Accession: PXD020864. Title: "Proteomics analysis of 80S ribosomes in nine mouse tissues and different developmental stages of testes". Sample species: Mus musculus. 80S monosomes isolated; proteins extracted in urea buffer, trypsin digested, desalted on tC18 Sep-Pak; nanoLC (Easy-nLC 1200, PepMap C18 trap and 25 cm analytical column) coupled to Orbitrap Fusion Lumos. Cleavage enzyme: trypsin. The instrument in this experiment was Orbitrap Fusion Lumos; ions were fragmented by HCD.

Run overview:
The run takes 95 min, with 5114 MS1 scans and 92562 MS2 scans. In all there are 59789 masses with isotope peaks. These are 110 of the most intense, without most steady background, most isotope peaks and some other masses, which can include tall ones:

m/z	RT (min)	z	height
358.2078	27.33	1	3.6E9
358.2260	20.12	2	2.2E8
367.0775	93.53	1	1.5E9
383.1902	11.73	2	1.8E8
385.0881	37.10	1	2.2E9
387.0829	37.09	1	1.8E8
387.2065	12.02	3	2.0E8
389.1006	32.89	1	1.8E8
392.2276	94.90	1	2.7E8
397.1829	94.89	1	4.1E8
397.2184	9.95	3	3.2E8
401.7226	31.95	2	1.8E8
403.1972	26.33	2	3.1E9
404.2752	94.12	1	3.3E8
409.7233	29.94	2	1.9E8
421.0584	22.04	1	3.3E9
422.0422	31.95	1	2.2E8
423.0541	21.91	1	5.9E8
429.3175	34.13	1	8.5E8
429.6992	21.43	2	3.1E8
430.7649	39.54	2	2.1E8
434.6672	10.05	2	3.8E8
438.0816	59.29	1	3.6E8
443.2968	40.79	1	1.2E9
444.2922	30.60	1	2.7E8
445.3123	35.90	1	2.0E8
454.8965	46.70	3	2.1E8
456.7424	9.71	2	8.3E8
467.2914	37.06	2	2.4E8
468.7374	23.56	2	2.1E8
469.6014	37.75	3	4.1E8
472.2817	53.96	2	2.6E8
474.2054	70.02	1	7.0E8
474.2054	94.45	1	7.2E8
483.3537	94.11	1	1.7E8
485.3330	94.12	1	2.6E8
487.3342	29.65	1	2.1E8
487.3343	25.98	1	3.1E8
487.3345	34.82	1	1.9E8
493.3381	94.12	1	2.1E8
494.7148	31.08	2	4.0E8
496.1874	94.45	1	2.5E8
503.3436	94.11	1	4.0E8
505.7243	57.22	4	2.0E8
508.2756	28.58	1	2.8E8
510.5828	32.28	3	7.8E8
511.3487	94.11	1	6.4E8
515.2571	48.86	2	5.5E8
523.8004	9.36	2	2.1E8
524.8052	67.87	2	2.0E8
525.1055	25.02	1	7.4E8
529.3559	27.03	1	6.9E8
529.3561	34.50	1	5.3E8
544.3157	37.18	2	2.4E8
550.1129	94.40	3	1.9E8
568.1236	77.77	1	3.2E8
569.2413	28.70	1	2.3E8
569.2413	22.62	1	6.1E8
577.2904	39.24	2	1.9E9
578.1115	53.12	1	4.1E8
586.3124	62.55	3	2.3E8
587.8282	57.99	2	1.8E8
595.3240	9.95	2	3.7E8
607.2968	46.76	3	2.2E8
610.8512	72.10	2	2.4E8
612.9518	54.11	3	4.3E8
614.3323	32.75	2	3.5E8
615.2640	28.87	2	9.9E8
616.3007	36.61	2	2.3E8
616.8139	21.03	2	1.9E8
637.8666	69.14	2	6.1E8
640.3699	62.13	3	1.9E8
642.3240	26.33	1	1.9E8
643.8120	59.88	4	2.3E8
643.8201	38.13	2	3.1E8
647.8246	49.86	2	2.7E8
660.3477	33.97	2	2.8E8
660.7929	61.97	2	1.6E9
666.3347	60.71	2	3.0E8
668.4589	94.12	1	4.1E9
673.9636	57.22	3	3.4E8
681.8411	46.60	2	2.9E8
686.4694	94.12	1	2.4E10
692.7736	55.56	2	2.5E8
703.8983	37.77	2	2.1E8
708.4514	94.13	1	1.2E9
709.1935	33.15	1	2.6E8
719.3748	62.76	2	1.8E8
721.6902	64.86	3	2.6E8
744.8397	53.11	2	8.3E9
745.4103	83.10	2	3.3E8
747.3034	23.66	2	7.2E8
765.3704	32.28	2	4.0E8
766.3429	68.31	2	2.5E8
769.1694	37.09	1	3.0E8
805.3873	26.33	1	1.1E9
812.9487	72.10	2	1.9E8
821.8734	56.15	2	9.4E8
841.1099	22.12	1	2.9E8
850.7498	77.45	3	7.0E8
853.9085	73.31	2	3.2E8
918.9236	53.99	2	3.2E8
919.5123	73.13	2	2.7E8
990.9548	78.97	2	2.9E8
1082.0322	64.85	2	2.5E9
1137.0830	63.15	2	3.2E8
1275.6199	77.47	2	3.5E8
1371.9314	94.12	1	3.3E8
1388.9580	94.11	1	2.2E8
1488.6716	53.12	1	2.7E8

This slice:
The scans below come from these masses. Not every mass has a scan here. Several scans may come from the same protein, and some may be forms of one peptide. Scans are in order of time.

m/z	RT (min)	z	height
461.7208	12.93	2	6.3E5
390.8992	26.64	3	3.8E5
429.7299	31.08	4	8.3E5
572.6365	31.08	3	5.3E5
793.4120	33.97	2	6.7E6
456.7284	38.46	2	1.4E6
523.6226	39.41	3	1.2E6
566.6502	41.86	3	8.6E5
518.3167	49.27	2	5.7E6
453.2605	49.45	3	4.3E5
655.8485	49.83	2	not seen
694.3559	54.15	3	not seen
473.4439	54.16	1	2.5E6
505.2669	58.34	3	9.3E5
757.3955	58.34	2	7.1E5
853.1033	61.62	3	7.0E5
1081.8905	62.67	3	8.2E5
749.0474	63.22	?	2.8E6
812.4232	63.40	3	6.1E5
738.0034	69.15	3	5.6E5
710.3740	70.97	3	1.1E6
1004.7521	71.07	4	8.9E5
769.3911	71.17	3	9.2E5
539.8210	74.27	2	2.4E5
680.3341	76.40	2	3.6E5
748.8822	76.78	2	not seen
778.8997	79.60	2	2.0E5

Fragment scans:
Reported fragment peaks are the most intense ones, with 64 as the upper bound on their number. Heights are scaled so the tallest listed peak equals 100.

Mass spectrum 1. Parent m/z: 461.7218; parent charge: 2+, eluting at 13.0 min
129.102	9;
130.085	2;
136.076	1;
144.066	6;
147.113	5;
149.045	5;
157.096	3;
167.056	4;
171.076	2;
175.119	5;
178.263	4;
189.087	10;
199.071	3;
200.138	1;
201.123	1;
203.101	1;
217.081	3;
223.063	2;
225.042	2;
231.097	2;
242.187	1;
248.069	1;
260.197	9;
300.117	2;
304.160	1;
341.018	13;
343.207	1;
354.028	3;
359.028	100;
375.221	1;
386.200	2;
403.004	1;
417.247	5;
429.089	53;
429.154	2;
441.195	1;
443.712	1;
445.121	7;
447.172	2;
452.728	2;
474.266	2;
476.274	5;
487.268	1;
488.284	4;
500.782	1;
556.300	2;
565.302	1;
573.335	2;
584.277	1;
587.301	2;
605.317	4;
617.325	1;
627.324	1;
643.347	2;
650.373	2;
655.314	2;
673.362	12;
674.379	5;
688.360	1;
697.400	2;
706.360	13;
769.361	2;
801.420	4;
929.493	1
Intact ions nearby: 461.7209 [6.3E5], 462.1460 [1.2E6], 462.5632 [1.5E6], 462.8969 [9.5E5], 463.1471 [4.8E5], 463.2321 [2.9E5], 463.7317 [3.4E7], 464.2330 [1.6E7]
Assignments:
147.11 y1 +K
260.20 y2 +L
375.22 y3 +D
476.27 y4 +T
605.32 y5 +E
706.36 y6 +T
217.08 b2 +DT
447.17 b4 +TE
129.10 y1-H2O
130.09 y1-NH3
242.19 y2-H2O
587.30 y5-H2O
199.07 b2-H2O
300.12 b3-H2O
189.09 a2
Sequence: DTTETDLK, very high, 98%

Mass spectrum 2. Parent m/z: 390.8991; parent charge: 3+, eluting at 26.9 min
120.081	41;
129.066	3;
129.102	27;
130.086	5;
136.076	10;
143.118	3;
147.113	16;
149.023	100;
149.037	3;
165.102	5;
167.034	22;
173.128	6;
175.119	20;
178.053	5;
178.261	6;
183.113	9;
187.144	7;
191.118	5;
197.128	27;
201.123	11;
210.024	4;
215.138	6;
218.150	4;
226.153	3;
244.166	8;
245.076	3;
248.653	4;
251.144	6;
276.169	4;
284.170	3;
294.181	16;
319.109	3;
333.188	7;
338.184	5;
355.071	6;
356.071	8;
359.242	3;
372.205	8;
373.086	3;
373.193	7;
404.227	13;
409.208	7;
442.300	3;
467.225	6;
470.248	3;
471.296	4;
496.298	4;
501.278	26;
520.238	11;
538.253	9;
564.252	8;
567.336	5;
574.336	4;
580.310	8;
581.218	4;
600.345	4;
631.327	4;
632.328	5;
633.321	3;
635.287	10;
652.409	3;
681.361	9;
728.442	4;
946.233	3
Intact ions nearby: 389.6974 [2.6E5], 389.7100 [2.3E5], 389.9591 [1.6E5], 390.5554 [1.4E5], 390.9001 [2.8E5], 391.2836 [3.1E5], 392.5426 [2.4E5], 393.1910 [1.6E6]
Assignments:
175.12 y1 +R
276.17 y2 +T
333.19 y3 +G
404.23 y4 +A
501.28 y5 +P
251.14 y5^2
600.35 y6 +V
728.44 y7 +K
652.41 b6-H2O
201.12 a2
Sequence: EVTIKVPAGTR, very high, 99%

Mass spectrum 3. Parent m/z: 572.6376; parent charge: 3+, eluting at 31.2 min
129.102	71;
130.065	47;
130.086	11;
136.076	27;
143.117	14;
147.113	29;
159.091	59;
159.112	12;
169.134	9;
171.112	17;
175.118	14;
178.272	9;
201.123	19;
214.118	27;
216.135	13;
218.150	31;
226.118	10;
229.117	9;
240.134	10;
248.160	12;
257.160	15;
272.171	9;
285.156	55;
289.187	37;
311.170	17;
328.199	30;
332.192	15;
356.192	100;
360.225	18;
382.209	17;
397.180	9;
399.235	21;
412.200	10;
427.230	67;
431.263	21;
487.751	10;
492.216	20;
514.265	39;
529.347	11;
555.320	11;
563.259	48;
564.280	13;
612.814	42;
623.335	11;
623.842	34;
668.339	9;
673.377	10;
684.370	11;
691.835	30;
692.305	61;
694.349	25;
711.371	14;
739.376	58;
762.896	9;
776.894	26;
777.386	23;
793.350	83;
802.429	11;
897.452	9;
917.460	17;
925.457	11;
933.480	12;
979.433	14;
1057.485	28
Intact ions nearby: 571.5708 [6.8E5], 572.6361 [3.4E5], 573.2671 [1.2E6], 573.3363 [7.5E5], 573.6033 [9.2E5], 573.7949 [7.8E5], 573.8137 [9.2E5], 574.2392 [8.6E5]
Assignments:
147.11 y1 +K
248.16 y2 +T
684.37 y6
399.24 y7^2 +L
564.28 y10^2 +SEN
612.81 y11^2 +P
694.35 y12^2 +Y
201.12 b2 +LS
129.10 y1-H2O
130.09 y1-NH3
776.89 b14-NH3^2
136.08 imm(Y)
Sequence: LSKYPSENLHDAITK, high, 90%
Probably mixed in: GNDKVPGAWTEAC[Carbamidomethyl]GQK/3 at m/z 573.27, with y3 332.19, b5 514.27, y5 563.26, b7 668.34, y6 692.31, b8 739.38, y7 793.35, b9 925.46, y8 979.43

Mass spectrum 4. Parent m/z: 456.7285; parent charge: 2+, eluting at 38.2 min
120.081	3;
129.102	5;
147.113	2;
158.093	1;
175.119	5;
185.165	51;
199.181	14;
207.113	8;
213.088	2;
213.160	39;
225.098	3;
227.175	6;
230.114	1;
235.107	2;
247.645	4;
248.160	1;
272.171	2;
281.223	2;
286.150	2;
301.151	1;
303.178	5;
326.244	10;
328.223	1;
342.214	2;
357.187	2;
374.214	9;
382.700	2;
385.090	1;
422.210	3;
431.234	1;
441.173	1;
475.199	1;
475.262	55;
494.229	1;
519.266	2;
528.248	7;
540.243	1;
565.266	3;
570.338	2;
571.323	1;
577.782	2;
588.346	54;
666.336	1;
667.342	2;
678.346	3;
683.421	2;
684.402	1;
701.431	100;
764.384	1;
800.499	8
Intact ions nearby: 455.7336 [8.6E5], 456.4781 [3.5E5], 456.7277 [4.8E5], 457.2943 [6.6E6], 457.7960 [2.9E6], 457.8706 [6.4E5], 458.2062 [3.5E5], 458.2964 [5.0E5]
Assignments:
147.11 y1 +K
248.16 y2 +T
494.23 y4 +MD
565.27 y5 +A
678.35 y6 +I
235.11 b2 +SF
129.10 y1-H2O
207.11 a2
120.08 imm(F)
Sequence: SFIAMDTK, high, 90%
Probably mixed in: LVIITAGAR/2 at m/z 457.29, with y1 175.12, b2 213.16, y3 303.18, b3 326.24, y4 374.21, y5 475.26, y6 588.35, y7 701.43, y8 800.50

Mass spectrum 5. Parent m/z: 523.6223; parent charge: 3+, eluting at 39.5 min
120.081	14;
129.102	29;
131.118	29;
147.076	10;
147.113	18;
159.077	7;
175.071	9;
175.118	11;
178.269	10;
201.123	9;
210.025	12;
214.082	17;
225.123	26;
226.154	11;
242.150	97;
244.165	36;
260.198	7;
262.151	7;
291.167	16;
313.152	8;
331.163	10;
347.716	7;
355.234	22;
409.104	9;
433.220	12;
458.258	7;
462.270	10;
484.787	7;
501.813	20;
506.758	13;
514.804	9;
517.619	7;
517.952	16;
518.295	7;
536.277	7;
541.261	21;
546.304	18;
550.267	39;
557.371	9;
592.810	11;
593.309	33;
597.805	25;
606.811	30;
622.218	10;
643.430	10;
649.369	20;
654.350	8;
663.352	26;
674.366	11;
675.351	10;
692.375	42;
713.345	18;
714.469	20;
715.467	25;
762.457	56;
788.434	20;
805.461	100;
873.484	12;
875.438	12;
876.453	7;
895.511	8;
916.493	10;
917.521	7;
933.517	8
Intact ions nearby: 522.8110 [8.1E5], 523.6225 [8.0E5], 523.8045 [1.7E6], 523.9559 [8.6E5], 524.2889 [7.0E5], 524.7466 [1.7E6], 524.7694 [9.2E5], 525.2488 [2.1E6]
Assignments:
147.11 y1 +K
244.17 y2 +P
557.37 y5 +SLL
347.72 y6^2 +H
433.22 b3 +RFE
546.30 b4 +L
674.37 b5 +Q
875.44 b8 +GSG
550.27 b10^2 +HS
606.81 b11^2 +L
663.35 b12^2 +L
129.10 y1-H2O
226.15 y2-H2O
541.26 b10-H2O^2
597.81 b11-H2O^2
654.35 b12-H2O^2
517.62 prec-H2O^3
517.95 prec-NH3^3
120.08 imm(F)
Sequence: RFELQGSGHSLLPK, very high, 99%

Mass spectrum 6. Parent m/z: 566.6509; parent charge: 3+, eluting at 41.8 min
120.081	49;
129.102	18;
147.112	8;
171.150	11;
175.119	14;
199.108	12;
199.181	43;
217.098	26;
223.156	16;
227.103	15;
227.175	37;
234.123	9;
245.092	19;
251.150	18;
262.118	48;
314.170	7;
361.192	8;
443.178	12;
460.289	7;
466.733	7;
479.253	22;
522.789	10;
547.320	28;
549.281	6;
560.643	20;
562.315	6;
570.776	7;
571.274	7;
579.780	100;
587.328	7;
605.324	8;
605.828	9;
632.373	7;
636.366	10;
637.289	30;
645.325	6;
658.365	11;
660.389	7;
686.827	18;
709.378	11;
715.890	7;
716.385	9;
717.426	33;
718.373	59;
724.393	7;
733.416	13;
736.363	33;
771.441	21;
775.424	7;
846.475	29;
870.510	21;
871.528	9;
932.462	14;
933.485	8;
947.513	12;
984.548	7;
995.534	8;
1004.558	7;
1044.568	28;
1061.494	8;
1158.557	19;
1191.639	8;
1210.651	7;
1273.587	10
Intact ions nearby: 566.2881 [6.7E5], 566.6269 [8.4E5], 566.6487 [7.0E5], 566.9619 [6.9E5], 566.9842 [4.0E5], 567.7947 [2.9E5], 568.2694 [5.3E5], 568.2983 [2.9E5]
Assignments:
175.12 y1 +R
460.29 y4 +SVV
547.32 y5 +S
717.43 y7 +GL
846.48 y8 +E
947.51 y9 +T
1044.57 y10 +P
522.79 y10^2
1191.64 y11 +F
724.39 y13^2 +QK
251.15 b2 +HL
715.89 y13-NH3^2
636.37 b5-H2O
733.42 b6-H2O
223.16 a2
560.64 prec-H2O^3
120.08 imm(F)
Sequence: HLQKFPTEGLSSVVR, very high, 99%
Probably mixed in: LLVVDPETDEHFKR/3 at m/z 566.63, with b2 227.18, y5 716.39, y7 932.46, y9 1158.56, y10 1273.59

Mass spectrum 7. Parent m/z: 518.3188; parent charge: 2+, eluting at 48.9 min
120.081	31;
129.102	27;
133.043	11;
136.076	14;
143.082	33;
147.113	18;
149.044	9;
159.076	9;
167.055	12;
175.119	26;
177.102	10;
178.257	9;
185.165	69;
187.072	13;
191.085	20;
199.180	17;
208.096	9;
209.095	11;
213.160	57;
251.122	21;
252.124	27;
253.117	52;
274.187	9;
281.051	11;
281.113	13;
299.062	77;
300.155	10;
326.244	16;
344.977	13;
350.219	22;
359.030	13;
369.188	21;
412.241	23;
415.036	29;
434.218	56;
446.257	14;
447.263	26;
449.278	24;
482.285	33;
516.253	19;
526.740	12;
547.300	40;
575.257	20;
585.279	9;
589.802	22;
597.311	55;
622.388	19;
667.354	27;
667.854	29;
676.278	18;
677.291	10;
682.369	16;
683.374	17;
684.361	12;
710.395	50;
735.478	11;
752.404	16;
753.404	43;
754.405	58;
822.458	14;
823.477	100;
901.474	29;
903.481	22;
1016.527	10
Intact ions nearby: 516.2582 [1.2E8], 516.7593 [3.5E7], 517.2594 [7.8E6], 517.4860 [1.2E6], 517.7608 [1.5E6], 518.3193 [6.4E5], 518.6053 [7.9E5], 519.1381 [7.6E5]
Assignments:
175.12 y1 +R
482.29 y4 +GIH
597.31 y5 +D
710.40 y6 +L
823.48 y7 +L
412.24 y7^2
213.16 b2 +LV
326.24 b3 +L
185.17 a2
Sequence: LVLLDGIHR, very high, 99%

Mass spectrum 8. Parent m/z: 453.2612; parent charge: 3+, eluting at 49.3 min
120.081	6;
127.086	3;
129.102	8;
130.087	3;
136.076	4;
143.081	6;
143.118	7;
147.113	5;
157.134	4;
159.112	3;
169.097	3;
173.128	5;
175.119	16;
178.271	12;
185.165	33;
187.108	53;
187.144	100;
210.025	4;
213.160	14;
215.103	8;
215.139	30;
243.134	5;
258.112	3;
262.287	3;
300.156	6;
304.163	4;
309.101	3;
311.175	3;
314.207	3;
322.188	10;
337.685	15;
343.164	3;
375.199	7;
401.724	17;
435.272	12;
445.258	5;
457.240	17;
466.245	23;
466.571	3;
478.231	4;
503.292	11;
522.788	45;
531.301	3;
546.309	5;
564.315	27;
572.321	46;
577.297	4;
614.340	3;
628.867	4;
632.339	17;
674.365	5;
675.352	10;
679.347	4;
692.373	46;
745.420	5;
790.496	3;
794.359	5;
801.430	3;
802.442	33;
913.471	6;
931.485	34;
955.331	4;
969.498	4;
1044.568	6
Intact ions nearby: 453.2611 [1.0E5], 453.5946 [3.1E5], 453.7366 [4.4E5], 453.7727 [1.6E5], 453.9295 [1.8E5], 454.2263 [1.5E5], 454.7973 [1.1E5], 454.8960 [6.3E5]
Assignments:
175.12 y1 +R
304.16 y2 +E
375.20 y3 +A
503.29 y4 +K
632.34 y5 +E
745.42 y6 +L
802.44 y7 +G
401.72 y7^2
931.49 y8 +E
466.25 y8^2
1044.57 y9 +L
522.79 y9^2
572.32 y10^2 +V
628.87 y11^2 +L
215.14 b2 +TL
314.21 b3 +V
913.47 y8-H2O
457.24 y8-H2O^2
187.14 a2
185.17 internal LV-CO
213.16 internal LV
243.13 internal LE
300.16 internal LEG
Sequence: TLVLEGLEKAER, very high, 99%

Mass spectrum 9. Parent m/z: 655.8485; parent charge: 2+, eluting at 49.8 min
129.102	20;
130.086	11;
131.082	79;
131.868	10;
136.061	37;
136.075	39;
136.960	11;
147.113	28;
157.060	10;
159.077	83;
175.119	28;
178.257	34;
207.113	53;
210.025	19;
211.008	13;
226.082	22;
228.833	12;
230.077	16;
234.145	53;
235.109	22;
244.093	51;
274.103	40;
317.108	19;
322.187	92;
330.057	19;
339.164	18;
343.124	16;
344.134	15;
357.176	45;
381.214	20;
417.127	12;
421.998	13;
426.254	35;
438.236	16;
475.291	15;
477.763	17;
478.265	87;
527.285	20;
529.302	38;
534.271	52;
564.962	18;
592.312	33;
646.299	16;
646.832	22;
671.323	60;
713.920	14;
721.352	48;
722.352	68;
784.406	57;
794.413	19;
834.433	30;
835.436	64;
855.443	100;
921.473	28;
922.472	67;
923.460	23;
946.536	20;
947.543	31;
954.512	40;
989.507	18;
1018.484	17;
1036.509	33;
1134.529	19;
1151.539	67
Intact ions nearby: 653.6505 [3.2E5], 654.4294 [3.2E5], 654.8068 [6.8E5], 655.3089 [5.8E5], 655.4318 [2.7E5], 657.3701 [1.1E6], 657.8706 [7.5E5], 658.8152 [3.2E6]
Assignments:
175.12 y1 +R
322.19 y2 +F
534.27 y4 +PD
671.32 y5 +H
784.41 y6 +I
855.44 y7 +A
954.51 y8 +V
477.76 y8^2
244.09 b2 +EN
357.18 b3 +L
527.29 b5 +VA
989.51 b9
226.08 b2-H2O
339.16 b3-H2O
438.24 b4-H2O
646.83 prec-H2O^2
Sequence: ENLVAIHPDFR, very high, 99%
Probably mixed in: SADNSLENPFSK/2 at m/z 654.80, with y1 147.11, b2 159.08, y2 234.15, b3 274.10, y3 381.21, y4 478.27, y5 592.31, y6 721.35, y7 834.43, y8 921.47

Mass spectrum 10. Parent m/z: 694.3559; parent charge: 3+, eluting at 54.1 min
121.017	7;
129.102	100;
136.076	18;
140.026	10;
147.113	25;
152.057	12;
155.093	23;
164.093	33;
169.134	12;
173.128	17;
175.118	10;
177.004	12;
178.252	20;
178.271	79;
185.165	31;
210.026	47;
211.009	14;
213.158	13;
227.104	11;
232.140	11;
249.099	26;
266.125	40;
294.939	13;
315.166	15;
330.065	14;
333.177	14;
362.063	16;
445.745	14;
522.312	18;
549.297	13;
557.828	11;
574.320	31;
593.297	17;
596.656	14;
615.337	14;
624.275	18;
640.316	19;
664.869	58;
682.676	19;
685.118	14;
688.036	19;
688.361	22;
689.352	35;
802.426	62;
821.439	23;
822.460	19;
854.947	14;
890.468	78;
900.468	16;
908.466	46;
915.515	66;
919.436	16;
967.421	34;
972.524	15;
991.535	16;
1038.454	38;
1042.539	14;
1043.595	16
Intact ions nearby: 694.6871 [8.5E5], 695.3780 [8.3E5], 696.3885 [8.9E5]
Assignments:
147.11 y1 +K
333.18 y3 +GE
574.32 y6 +GLA
689.35 y7 +D
802.43 y8 +I
915.52 y9 +I
1043.60 y10 +K
522.31 y10^2
557.83 y11^2 +A
615.34 y12^2 +D
908.47 y18^2
266.13 b2 +HQ
624.28 b6
967.42 b9 +LDD
1038.45 b10 +A
640.32 b12^2 +KI
129.10 y1-H2O
315.17 y3-H2O
249.10 b2-NH3
688.36 prec-H2O^3
Sequence: HQATGELDDAKIIDGLAGEK, very high, 99%

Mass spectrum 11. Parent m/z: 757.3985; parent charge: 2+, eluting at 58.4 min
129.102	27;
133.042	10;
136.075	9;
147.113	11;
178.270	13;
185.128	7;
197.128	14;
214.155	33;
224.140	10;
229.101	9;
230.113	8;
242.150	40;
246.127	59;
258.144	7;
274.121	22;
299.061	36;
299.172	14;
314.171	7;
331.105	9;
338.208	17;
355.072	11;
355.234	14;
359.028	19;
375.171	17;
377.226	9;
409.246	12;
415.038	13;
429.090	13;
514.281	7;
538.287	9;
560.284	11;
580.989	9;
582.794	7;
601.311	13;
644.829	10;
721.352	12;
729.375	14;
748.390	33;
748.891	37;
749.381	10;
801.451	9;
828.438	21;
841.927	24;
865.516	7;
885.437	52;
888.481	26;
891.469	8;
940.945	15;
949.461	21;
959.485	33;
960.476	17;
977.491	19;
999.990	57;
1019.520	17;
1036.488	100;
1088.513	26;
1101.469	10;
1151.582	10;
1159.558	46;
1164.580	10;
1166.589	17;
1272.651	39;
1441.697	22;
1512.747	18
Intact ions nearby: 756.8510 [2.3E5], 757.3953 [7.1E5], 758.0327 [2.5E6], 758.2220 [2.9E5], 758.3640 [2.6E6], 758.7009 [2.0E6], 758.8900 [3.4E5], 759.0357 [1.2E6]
Assignments:
147.11 y1 +K
377.23 y3 +MV
514.28 y4 +H
601.31 y5 +S
729.38 y6 +Q
828.44 y7 +V
959.49 y8 +M
1088.51 y9 +E
1159.56 y10 +A
1272.65 y11 +L
242.15 b2 +QL
355.23 b3 +L
129.10 y1-H2O
224.14 b2-H2O
338.21 b3-NH3
409.25 b4-NH3
538.29 b5-NH3
560.28 b10-H2O^2
214.16 a2
748.39 prec-H2O^2
748.89 prec-NH3^2
314.17 internal LAE
Sequence: QLLAEMVQSHMVK, very high, 99%
Probably mixed in: C[Carbamidomethyl]STFMSSPVTELR/2 at m/z 757.85, with y7 801.45, y8 888.48, y9 1019.52, y10 1166.59

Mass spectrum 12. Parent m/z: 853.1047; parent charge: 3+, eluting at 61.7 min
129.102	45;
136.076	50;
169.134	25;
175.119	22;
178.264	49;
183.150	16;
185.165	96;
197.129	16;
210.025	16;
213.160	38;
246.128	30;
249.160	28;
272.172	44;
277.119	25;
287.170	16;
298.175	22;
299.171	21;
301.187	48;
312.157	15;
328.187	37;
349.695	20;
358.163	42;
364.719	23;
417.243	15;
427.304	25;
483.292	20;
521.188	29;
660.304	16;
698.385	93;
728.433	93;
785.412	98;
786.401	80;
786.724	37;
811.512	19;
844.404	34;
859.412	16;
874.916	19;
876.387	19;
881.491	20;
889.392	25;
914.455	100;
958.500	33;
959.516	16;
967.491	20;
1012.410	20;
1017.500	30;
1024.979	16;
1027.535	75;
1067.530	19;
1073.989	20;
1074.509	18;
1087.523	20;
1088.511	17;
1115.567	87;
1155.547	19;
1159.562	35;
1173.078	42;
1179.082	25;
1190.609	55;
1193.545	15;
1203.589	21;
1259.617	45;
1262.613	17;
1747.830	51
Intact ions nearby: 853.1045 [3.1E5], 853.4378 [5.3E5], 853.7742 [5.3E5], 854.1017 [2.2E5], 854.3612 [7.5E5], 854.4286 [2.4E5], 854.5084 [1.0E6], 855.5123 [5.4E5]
Assignments:
175.12 y1 +R
272.17 y2 +P
698.39 y6
349.70 y6^2
785.41 y7 +S
914.46 y8 +E
1027.54 y9 +L
1190.61 y10 +Y
1747.83 y16
1017.50 y19^2 +TGK
1115.57 y21^2 +PV
1173.08 y22^2 +D
213.16 b2 +VI
328.19 b3 +D
185.17 a2
169.13 internal PV-CO
197.13 internal PV
287.17 internal TGK
298.18 internal PVT
312.16 internal DPV
483.29 internal PVTGK
136.08 imm(Y)
Sequence: VIDPVTGKPC[Carbamidomethyl]AGTAYLESPLSEPR, high, 90%

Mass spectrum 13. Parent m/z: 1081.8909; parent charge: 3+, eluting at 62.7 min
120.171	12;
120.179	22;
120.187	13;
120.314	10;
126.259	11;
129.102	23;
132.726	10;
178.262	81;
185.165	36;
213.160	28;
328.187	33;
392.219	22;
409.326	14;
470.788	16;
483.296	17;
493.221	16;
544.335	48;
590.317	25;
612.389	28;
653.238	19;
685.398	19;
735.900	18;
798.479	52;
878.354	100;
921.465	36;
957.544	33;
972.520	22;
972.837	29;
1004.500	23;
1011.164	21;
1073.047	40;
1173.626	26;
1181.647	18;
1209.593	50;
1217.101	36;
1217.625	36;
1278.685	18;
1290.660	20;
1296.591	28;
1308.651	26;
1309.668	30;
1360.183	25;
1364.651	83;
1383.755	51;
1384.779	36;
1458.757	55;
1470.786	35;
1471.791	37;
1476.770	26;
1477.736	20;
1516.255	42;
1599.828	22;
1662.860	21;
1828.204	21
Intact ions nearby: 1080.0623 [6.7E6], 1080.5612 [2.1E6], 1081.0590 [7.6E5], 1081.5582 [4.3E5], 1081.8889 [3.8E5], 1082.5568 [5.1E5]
Assignments:
957.54 y8
1173.63 y10 +SE
1383.76 y12 +PL
1470.79 y13 +S
735.90 y13^2
1599.83 y14 +E
1217.10 y22^2
1309.67 y24^2 +GK
1360.18 y25^2 +T
213.16 b2 +VI
328.19 b3 +D
921.47 b18-H2O^2
185.17 a2
483.30 internal PVTGK
1471.79 y13+i
Sequence: VIDPVTGKPC[Carbamidomethyl]AGTAYLESPLSEPREELKVS isolated at M+1, high, 90%

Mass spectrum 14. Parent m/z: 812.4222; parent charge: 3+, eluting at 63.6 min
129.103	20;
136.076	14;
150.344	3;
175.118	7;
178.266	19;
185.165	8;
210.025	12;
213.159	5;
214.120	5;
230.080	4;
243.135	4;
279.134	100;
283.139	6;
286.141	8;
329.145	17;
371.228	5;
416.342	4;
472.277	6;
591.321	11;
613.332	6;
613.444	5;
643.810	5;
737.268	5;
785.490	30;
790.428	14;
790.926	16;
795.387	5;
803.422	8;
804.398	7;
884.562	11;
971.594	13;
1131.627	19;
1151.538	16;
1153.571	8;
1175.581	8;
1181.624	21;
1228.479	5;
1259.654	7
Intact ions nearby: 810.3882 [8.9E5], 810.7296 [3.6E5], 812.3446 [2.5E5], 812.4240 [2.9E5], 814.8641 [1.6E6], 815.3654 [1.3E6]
Assignments:
175.12 y1 +R
613.44 y5
785.49 y7 +GD
884.56 y8 +V
971.59 y9 +S
1131.63 y10 +C[Carbamidomethyl]
1259.65 y11 +Q
1153.57 y20^2
1175.58 b10
643.81 b11-NH3^2
286.14 internal GDI
136.08 imm(Y)
Sequence: KTYFAHDALQQC[Carbamidomethyl]SVGDIVLLR isolated at M+1, high, 90%

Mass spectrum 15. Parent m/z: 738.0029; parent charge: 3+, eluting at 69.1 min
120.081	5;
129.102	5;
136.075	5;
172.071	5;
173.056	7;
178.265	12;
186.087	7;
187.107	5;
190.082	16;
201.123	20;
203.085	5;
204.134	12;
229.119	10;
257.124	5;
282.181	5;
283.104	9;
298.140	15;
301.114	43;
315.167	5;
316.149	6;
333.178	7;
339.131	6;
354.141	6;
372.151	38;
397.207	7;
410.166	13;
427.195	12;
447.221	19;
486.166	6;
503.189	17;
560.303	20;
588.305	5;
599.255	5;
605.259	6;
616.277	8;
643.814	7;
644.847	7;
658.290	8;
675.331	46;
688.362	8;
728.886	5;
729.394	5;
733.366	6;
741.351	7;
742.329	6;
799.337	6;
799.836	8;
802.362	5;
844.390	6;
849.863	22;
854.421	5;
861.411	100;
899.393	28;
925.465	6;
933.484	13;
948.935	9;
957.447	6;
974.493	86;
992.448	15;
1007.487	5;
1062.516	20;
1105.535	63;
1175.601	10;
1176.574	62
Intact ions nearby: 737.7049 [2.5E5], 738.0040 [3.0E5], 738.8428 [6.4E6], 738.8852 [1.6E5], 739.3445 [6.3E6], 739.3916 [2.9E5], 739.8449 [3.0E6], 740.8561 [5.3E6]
Assignments:
741.35 y6
854.42 y7 +L
925.47 y8 +A
1062.52 y9 +H
799.34 y13^2
849.86 y14^2 +T
899.39 y15^2 +V
948.94 y16^2 +V
992.45 y17^2 +S
229.12 b2 +DL
316.15 b3 +S
298.14 b3-H2O
397.21 b4-H2O
201.12 a2
799.84 y13^2+i
Sequence: DLSVVTDC[Carbamidomethyl]MEHALTAC[Carbamidomethyl]HPR, very high, 99%
Probably mixed in: DGQAMLWDLNEGK/2 at m/z 738.84, with b2 173.06, y2 204.13, b3 301.11, y3 333.18, b4 372.15, y4 447.22, b5 503.19, y5 560.30, b6 616.28, y6 675.33, y7 861.41, y8 974.49, y9 1105.54, y10 1176.57

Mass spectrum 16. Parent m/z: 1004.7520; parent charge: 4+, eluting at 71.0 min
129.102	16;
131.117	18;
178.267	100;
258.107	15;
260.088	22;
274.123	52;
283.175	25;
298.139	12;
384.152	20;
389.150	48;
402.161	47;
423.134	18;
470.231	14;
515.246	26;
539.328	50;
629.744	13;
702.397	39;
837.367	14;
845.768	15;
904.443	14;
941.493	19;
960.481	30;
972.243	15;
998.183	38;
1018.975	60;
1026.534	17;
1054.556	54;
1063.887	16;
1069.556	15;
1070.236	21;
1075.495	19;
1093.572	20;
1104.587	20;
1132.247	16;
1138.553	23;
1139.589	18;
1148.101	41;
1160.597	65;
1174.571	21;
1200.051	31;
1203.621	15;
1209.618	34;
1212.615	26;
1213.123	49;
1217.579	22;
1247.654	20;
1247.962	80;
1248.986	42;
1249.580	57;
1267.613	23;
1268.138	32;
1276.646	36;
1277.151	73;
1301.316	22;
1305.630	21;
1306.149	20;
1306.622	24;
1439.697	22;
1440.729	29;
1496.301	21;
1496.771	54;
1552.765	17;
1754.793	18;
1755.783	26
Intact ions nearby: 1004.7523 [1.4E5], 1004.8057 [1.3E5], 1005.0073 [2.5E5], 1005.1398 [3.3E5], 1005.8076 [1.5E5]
Assignments: -
Sequence: no confident match

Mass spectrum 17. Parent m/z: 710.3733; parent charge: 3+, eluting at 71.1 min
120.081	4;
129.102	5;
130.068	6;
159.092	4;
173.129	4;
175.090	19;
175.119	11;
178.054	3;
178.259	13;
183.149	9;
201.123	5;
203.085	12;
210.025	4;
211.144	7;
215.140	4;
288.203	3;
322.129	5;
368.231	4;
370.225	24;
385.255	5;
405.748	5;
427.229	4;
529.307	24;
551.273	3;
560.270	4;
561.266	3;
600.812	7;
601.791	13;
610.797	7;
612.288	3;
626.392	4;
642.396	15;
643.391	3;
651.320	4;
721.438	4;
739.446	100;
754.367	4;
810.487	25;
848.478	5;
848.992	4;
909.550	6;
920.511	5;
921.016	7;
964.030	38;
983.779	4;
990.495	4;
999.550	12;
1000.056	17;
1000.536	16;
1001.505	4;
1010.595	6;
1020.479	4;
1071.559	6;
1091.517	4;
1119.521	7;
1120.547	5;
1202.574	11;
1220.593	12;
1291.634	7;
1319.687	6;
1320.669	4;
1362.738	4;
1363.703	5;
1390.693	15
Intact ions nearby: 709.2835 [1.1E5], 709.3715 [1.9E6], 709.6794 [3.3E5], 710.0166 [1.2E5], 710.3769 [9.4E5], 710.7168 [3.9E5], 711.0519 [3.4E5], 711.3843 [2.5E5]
Assignments:
175.12 y1 +R
288.20 y2 +L
385.26 y3 +P
529.31 y5 +GS
642.40 y6 +L
739.45 y7 +P
370.23 y7^2
810.49 y8 +A
405.75 y8^2
909.55 y9 +V
1010.60 y10 +T
848.48 y15^2
920.51 y17^2 +GS
964.03 y18^2 +S
999.55 y19^2 +A
203.09 b2 +MA
1020.48 b9
1119.52 b10 +V
560.27 b10^2
1220.59 b11 +T
610.80 b11^2
1390.69 b13 +VA
368.23 y3-NH3
721.44 y7-H2O
551.27 b10-H2O^2
1202.57 b11-H2O
601.79 b11-H2O^2
651.32 b12-H2O^2
175.09 a2
173.13 internal VT-CO
183.15 internal PL-CO
201.12 internal VT
211.14 internal PL
120.08 imm(F)
159.09 imm(W)
921.02 y17^2+i
1000.06 y19^2+i
Sequence: MASGSWRPFVTVAPLGSPLR, high, 90%

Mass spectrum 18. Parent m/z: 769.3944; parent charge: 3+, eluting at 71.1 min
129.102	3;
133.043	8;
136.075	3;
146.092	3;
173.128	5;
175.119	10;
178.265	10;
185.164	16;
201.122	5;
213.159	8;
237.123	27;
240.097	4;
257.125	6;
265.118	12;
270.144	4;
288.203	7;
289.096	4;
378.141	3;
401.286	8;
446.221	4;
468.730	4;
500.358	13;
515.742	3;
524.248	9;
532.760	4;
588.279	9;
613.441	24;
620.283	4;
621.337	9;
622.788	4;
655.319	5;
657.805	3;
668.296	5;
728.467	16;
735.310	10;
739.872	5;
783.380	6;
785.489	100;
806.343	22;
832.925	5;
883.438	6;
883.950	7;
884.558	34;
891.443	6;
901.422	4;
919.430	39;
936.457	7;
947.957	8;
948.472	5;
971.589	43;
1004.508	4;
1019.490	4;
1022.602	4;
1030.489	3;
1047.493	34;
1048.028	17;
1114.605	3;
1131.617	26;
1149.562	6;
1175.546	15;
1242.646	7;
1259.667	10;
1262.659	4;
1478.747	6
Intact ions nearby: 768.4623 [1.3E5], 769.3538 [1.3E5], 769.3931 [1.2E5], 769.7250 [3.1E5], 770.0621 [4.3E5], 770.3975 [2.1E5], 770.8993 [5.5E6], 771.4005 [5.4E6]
Assignments:
175.12 y1 +R
288.20 y2 +L
401.29 y3 +L
500.36 y4 +V
613.44 y5 +I
728.47 y6 +D
785.49 y7 +G
884.56 y8 +V
971.59 y9 +S
1131.62 y10 +C[Carbamidomethyl]
1259.67 y11 +Q
265.12 b2 +TY
620.28 b5 +FAH
735.31 b6 +D
806.34 b7 +A
919.43 b8 +L
1047.49 b9 +Q
524.25 b9^2
1175.55 b10 +Q
588.28 b10^2
668.30 b11^2 +C[Carbamidomethyl]
1242.65 y11-NH3
621.34 y11-H2O^2
901.42 b8-H2O
237.12 a2
1019.49 a9
185.16 internal IV-CO
213.16 internal IV
257.13 internal QQ
289.10 internal QC[Carbamidomethyl]
133.04 imm(C(cam))
136.08 imm(Y)
Sequence: TYFAHDALQQC[Carbamidomethyl]SVGDIVLLR, high, 90%

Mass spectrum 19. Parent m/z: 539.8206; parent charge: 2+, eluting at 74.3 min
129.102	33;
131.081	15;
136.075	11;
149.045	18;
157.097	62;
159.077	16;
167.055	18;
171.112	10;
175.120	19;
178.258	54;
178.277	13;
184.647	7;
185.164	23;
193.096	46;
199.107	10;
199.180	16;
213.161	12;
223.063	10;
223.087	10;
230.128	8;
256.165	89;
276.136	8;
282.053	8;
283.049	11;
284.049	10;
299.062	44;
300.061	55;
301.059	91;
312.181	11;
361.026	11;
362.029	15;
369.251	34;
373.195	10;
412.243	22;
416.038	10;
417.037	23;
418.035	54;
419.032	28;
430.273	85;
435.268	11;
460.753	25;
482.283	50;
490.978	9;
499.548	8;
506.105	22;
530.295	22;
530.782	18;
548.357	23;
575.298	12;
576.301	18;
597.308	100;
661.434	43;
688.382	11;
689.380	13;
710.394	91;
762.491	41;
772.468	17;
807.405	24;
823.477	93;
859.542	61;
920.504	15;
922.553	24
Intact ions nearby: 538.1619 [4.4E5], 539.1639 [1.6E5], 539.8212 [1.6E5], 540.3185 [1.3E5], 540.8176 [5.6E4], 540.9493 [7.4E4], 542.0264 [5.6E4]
Compared with scan 7, this peptide measures about 43.00 Da heavier. Recurring here: that scan's y1, y4, y5, y6, y7 and y7^2. Shifted by that mass: scan 7's b2 to 256.17, b3 to 369.25.
Assignments:
175.12 y1 +R
312.18 y2 +H
482.28 y4 +GI
597.31 y5 +D
710.39 y6 +L
823.48 y7 +L
412.24 y7^2
922.55 y8 +V
157.10 b1 +[Carbamyl]-L
256.17 b2 +V
369.25 b3 +L
129.10 a1
Sequence: [Carbamyl]-LVLLDGIHR, high, 85%; alternatively anything else, very low, 15%

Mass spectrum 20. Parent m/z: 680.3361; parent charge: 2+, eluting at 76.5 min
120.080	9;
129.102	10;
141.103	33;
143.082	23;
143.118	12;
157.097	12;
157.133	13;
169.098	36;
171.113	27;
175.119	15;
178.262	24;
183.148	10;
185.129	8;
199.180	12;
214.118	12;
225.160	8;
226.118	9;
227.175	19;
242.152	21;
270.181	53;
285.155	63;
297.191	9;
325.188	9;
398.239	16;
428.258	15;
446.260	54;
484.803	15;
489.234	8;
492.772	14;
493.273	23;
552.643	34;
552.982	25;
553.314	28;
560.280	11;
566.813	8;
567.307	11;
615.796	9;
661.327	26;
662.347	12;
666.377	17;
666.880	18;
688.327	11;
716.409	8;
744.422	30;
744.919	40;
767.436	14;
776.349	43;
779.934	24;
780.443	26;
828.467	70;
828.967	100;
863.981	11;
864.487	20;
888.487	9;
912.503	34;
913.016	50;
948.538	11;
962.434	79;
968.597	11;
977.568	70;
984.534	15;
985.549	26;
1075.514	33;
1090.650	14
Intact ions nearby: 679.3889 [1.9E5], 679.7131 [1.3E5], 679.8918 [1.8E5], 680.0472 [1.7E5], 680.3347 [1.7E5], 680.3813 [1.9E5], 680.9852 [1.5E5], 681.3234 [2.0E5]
Assignments:
175.12 y1 +R
489.23 y4 +GQE
560.28 y5 +A
661.33 y6 +T
776.35 y7 +D
962.43 y8 +W
242.15 b2 +LQ
567.31 b4-NH3
Sequence: LQRWDTAGQER, high, 90%

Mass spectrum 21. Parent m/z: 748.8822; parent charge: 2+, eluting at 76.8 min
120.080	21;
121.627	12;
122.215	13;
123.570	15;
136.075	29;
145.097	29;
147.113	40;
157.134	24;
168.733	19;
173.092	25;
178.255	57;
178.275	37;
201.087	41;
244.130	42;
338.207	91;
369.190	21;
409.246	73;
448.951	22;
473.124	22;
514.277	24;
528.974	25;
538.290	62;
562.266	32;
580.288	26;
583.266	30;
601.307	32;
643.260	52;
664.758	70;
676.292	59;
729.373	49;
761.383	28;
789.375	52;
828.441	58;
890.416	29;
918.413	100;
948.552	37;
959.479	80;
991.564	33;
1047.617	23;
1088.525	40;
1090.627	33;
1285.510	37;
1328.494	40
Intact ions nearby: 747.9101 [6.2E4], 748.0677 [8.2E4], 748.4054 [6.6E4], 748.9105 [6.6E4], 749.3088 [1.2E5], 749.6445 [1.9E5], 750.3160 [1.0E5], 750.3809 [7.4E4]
Compared with scan 11, the neutral mass is about 17.03 Da lighter. The peaks in common include scan 11's y1, y4, y5, y6, y7, y8 and y9. Shifted by that mass: that scan's b3 to 338.21.
Assignments:
147.11 y1 +K
514.28 y4 +HMV
601.31 y5 +S
729.37 y6 +Q
828.44 y7 +V
959.48 y8 +M
1088.53 y9 +E
580.29 y10^2 +A
338.21 b3 +[Gln->pyro-Glu]-QLL
409.25 b4 +A
538.29 b5 +E
Sequence: [Gln->pyro-Glu]-QLLAEMVQSHMVK, very high, 99%

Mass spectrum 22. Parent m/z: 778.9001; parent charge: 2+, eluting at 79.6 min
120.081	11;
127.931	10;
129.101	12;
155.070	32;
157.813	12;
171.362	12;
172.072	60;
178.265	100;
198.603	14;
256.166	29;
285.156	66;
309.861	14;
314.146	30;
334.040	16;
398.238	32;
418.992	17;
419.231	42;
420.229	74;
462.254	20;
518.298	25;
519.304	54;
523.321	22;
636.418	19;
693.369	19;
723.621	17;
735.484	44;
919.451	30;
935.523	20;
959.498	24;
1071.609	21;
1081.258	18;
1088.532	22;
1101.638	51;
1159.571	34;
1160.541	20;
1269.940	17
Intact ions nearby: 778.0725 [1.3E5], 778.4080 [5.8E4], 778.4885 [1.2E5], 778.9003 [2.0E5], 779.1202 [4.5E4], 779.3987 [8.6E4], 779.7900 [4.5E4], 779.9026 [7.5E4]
Assignments:
959.50 y8
1088.53 y9 +E
1159.57 y10 +A
693.37 y12^2 +LL
172.07 b1 +[Carbamyl]-Q
285.16 b2 +L
398.24 b3 +L
129.10 y1-H2O
Sequence: [Carbamyl]-QLLAEMVQSHMVK, low, 40%; alternatively anything else, low, 60%

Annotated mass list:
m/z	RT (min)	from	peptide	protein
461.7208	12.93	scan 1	DTTETDLK	Vwa8
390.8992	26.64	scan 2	EVTIKVPAGTR	Vwa8
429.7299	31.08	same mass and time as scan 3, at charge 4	LSKYPSENLHDAITK	Vwa8
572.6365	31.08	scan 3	LSKYPSENLHDAITK	Vwa8
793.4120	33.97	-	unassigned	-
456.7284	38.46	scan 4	SFIAMDTK	Vwa8
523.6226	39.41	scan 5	RFELQGSGHSLLPK	Vwa8
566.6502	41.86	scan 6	HLQKFPTEGLSSVVR	Vwa8
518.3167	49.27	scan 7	LVLLDGIHR	Vwa8
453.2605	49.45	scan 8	TLVLEGLEKAER	Vwa8
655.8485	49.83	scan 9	ENLVAIHPDFR	Vwa8
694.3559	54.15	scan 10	HQATGELDDAKIIDGLAGEK	Vwa8
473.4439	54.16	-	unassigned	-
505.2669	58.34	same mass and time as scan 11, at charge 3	QLLAEMVQSHMVK	Vwa8
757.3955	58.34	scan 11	QLLAEMVQSHMVK	Vwa8
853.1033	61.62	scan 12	VIDPVTGKPC[Carbamidomethyl]AGTAYLESPLSEPR	Mrps17
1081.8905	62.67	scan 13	VIDPVTGKPC[Carbamidomethyl]AGTAYLESPLSEPREELKVS isolated at M+1	Mrps17
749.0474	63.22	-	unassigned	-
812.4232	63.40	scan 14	KTYFAHDALQQC[Carbamidomethyl]SVGDIVLLR isolated at M+1	Mrps17
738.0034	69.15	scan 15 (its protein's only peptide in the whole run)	DLSVVTDC[Carbamidomethyl]MEHALTAC[Carbamidomethyl]HPR	Rdh7 (rests on one peptide)
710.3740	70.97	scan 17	MASGSWRPFVTVAPLGSPLR	Vwa8
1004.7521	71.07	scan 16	unassigned	-
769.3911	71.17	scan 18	TYFAHDALQQC[Carbamidomethyl]SVGDIVLLR	Mrps17
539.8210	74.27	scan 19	[Carbamyl]-LVLLDGIHR	Vwa8
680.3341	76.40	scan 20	LQRWDTAGQER	a variant or close relative of Rab1a
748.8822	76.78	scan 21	[Gln->pyro-Glu]-QLLAEMVQSHMVK	Vwa8
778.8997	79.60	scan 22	[Carbamyl]-QLLAEMVQSHMVK (only a guess)	Vwa8, if the peptide is right

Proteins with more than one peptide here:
- Scans 1, 2, 3, 4, 5, 6, 7, 8, 9, 10, 11, 17, 19 and 21: 12 peptides of von Willebrand factor A domain-containing protein 8 (Vwa8, Q8CC88). These scans cover residues 138-145, 171-182, 360-373, 399-409, 428-440, 509-517, 668-682, 887-897, 985-999, 1159-1178, 1673-1692 and 1880-1887 of its 1905 residues. Scan 22 may belong here too.
- Scans 12, 13, 14 and 18: 4 peptides of Small ribosomal subunit protein uS17m (Mrps17, Q9CQE3). These scans cover residues 47-67 and 91-120 of its 120 residues.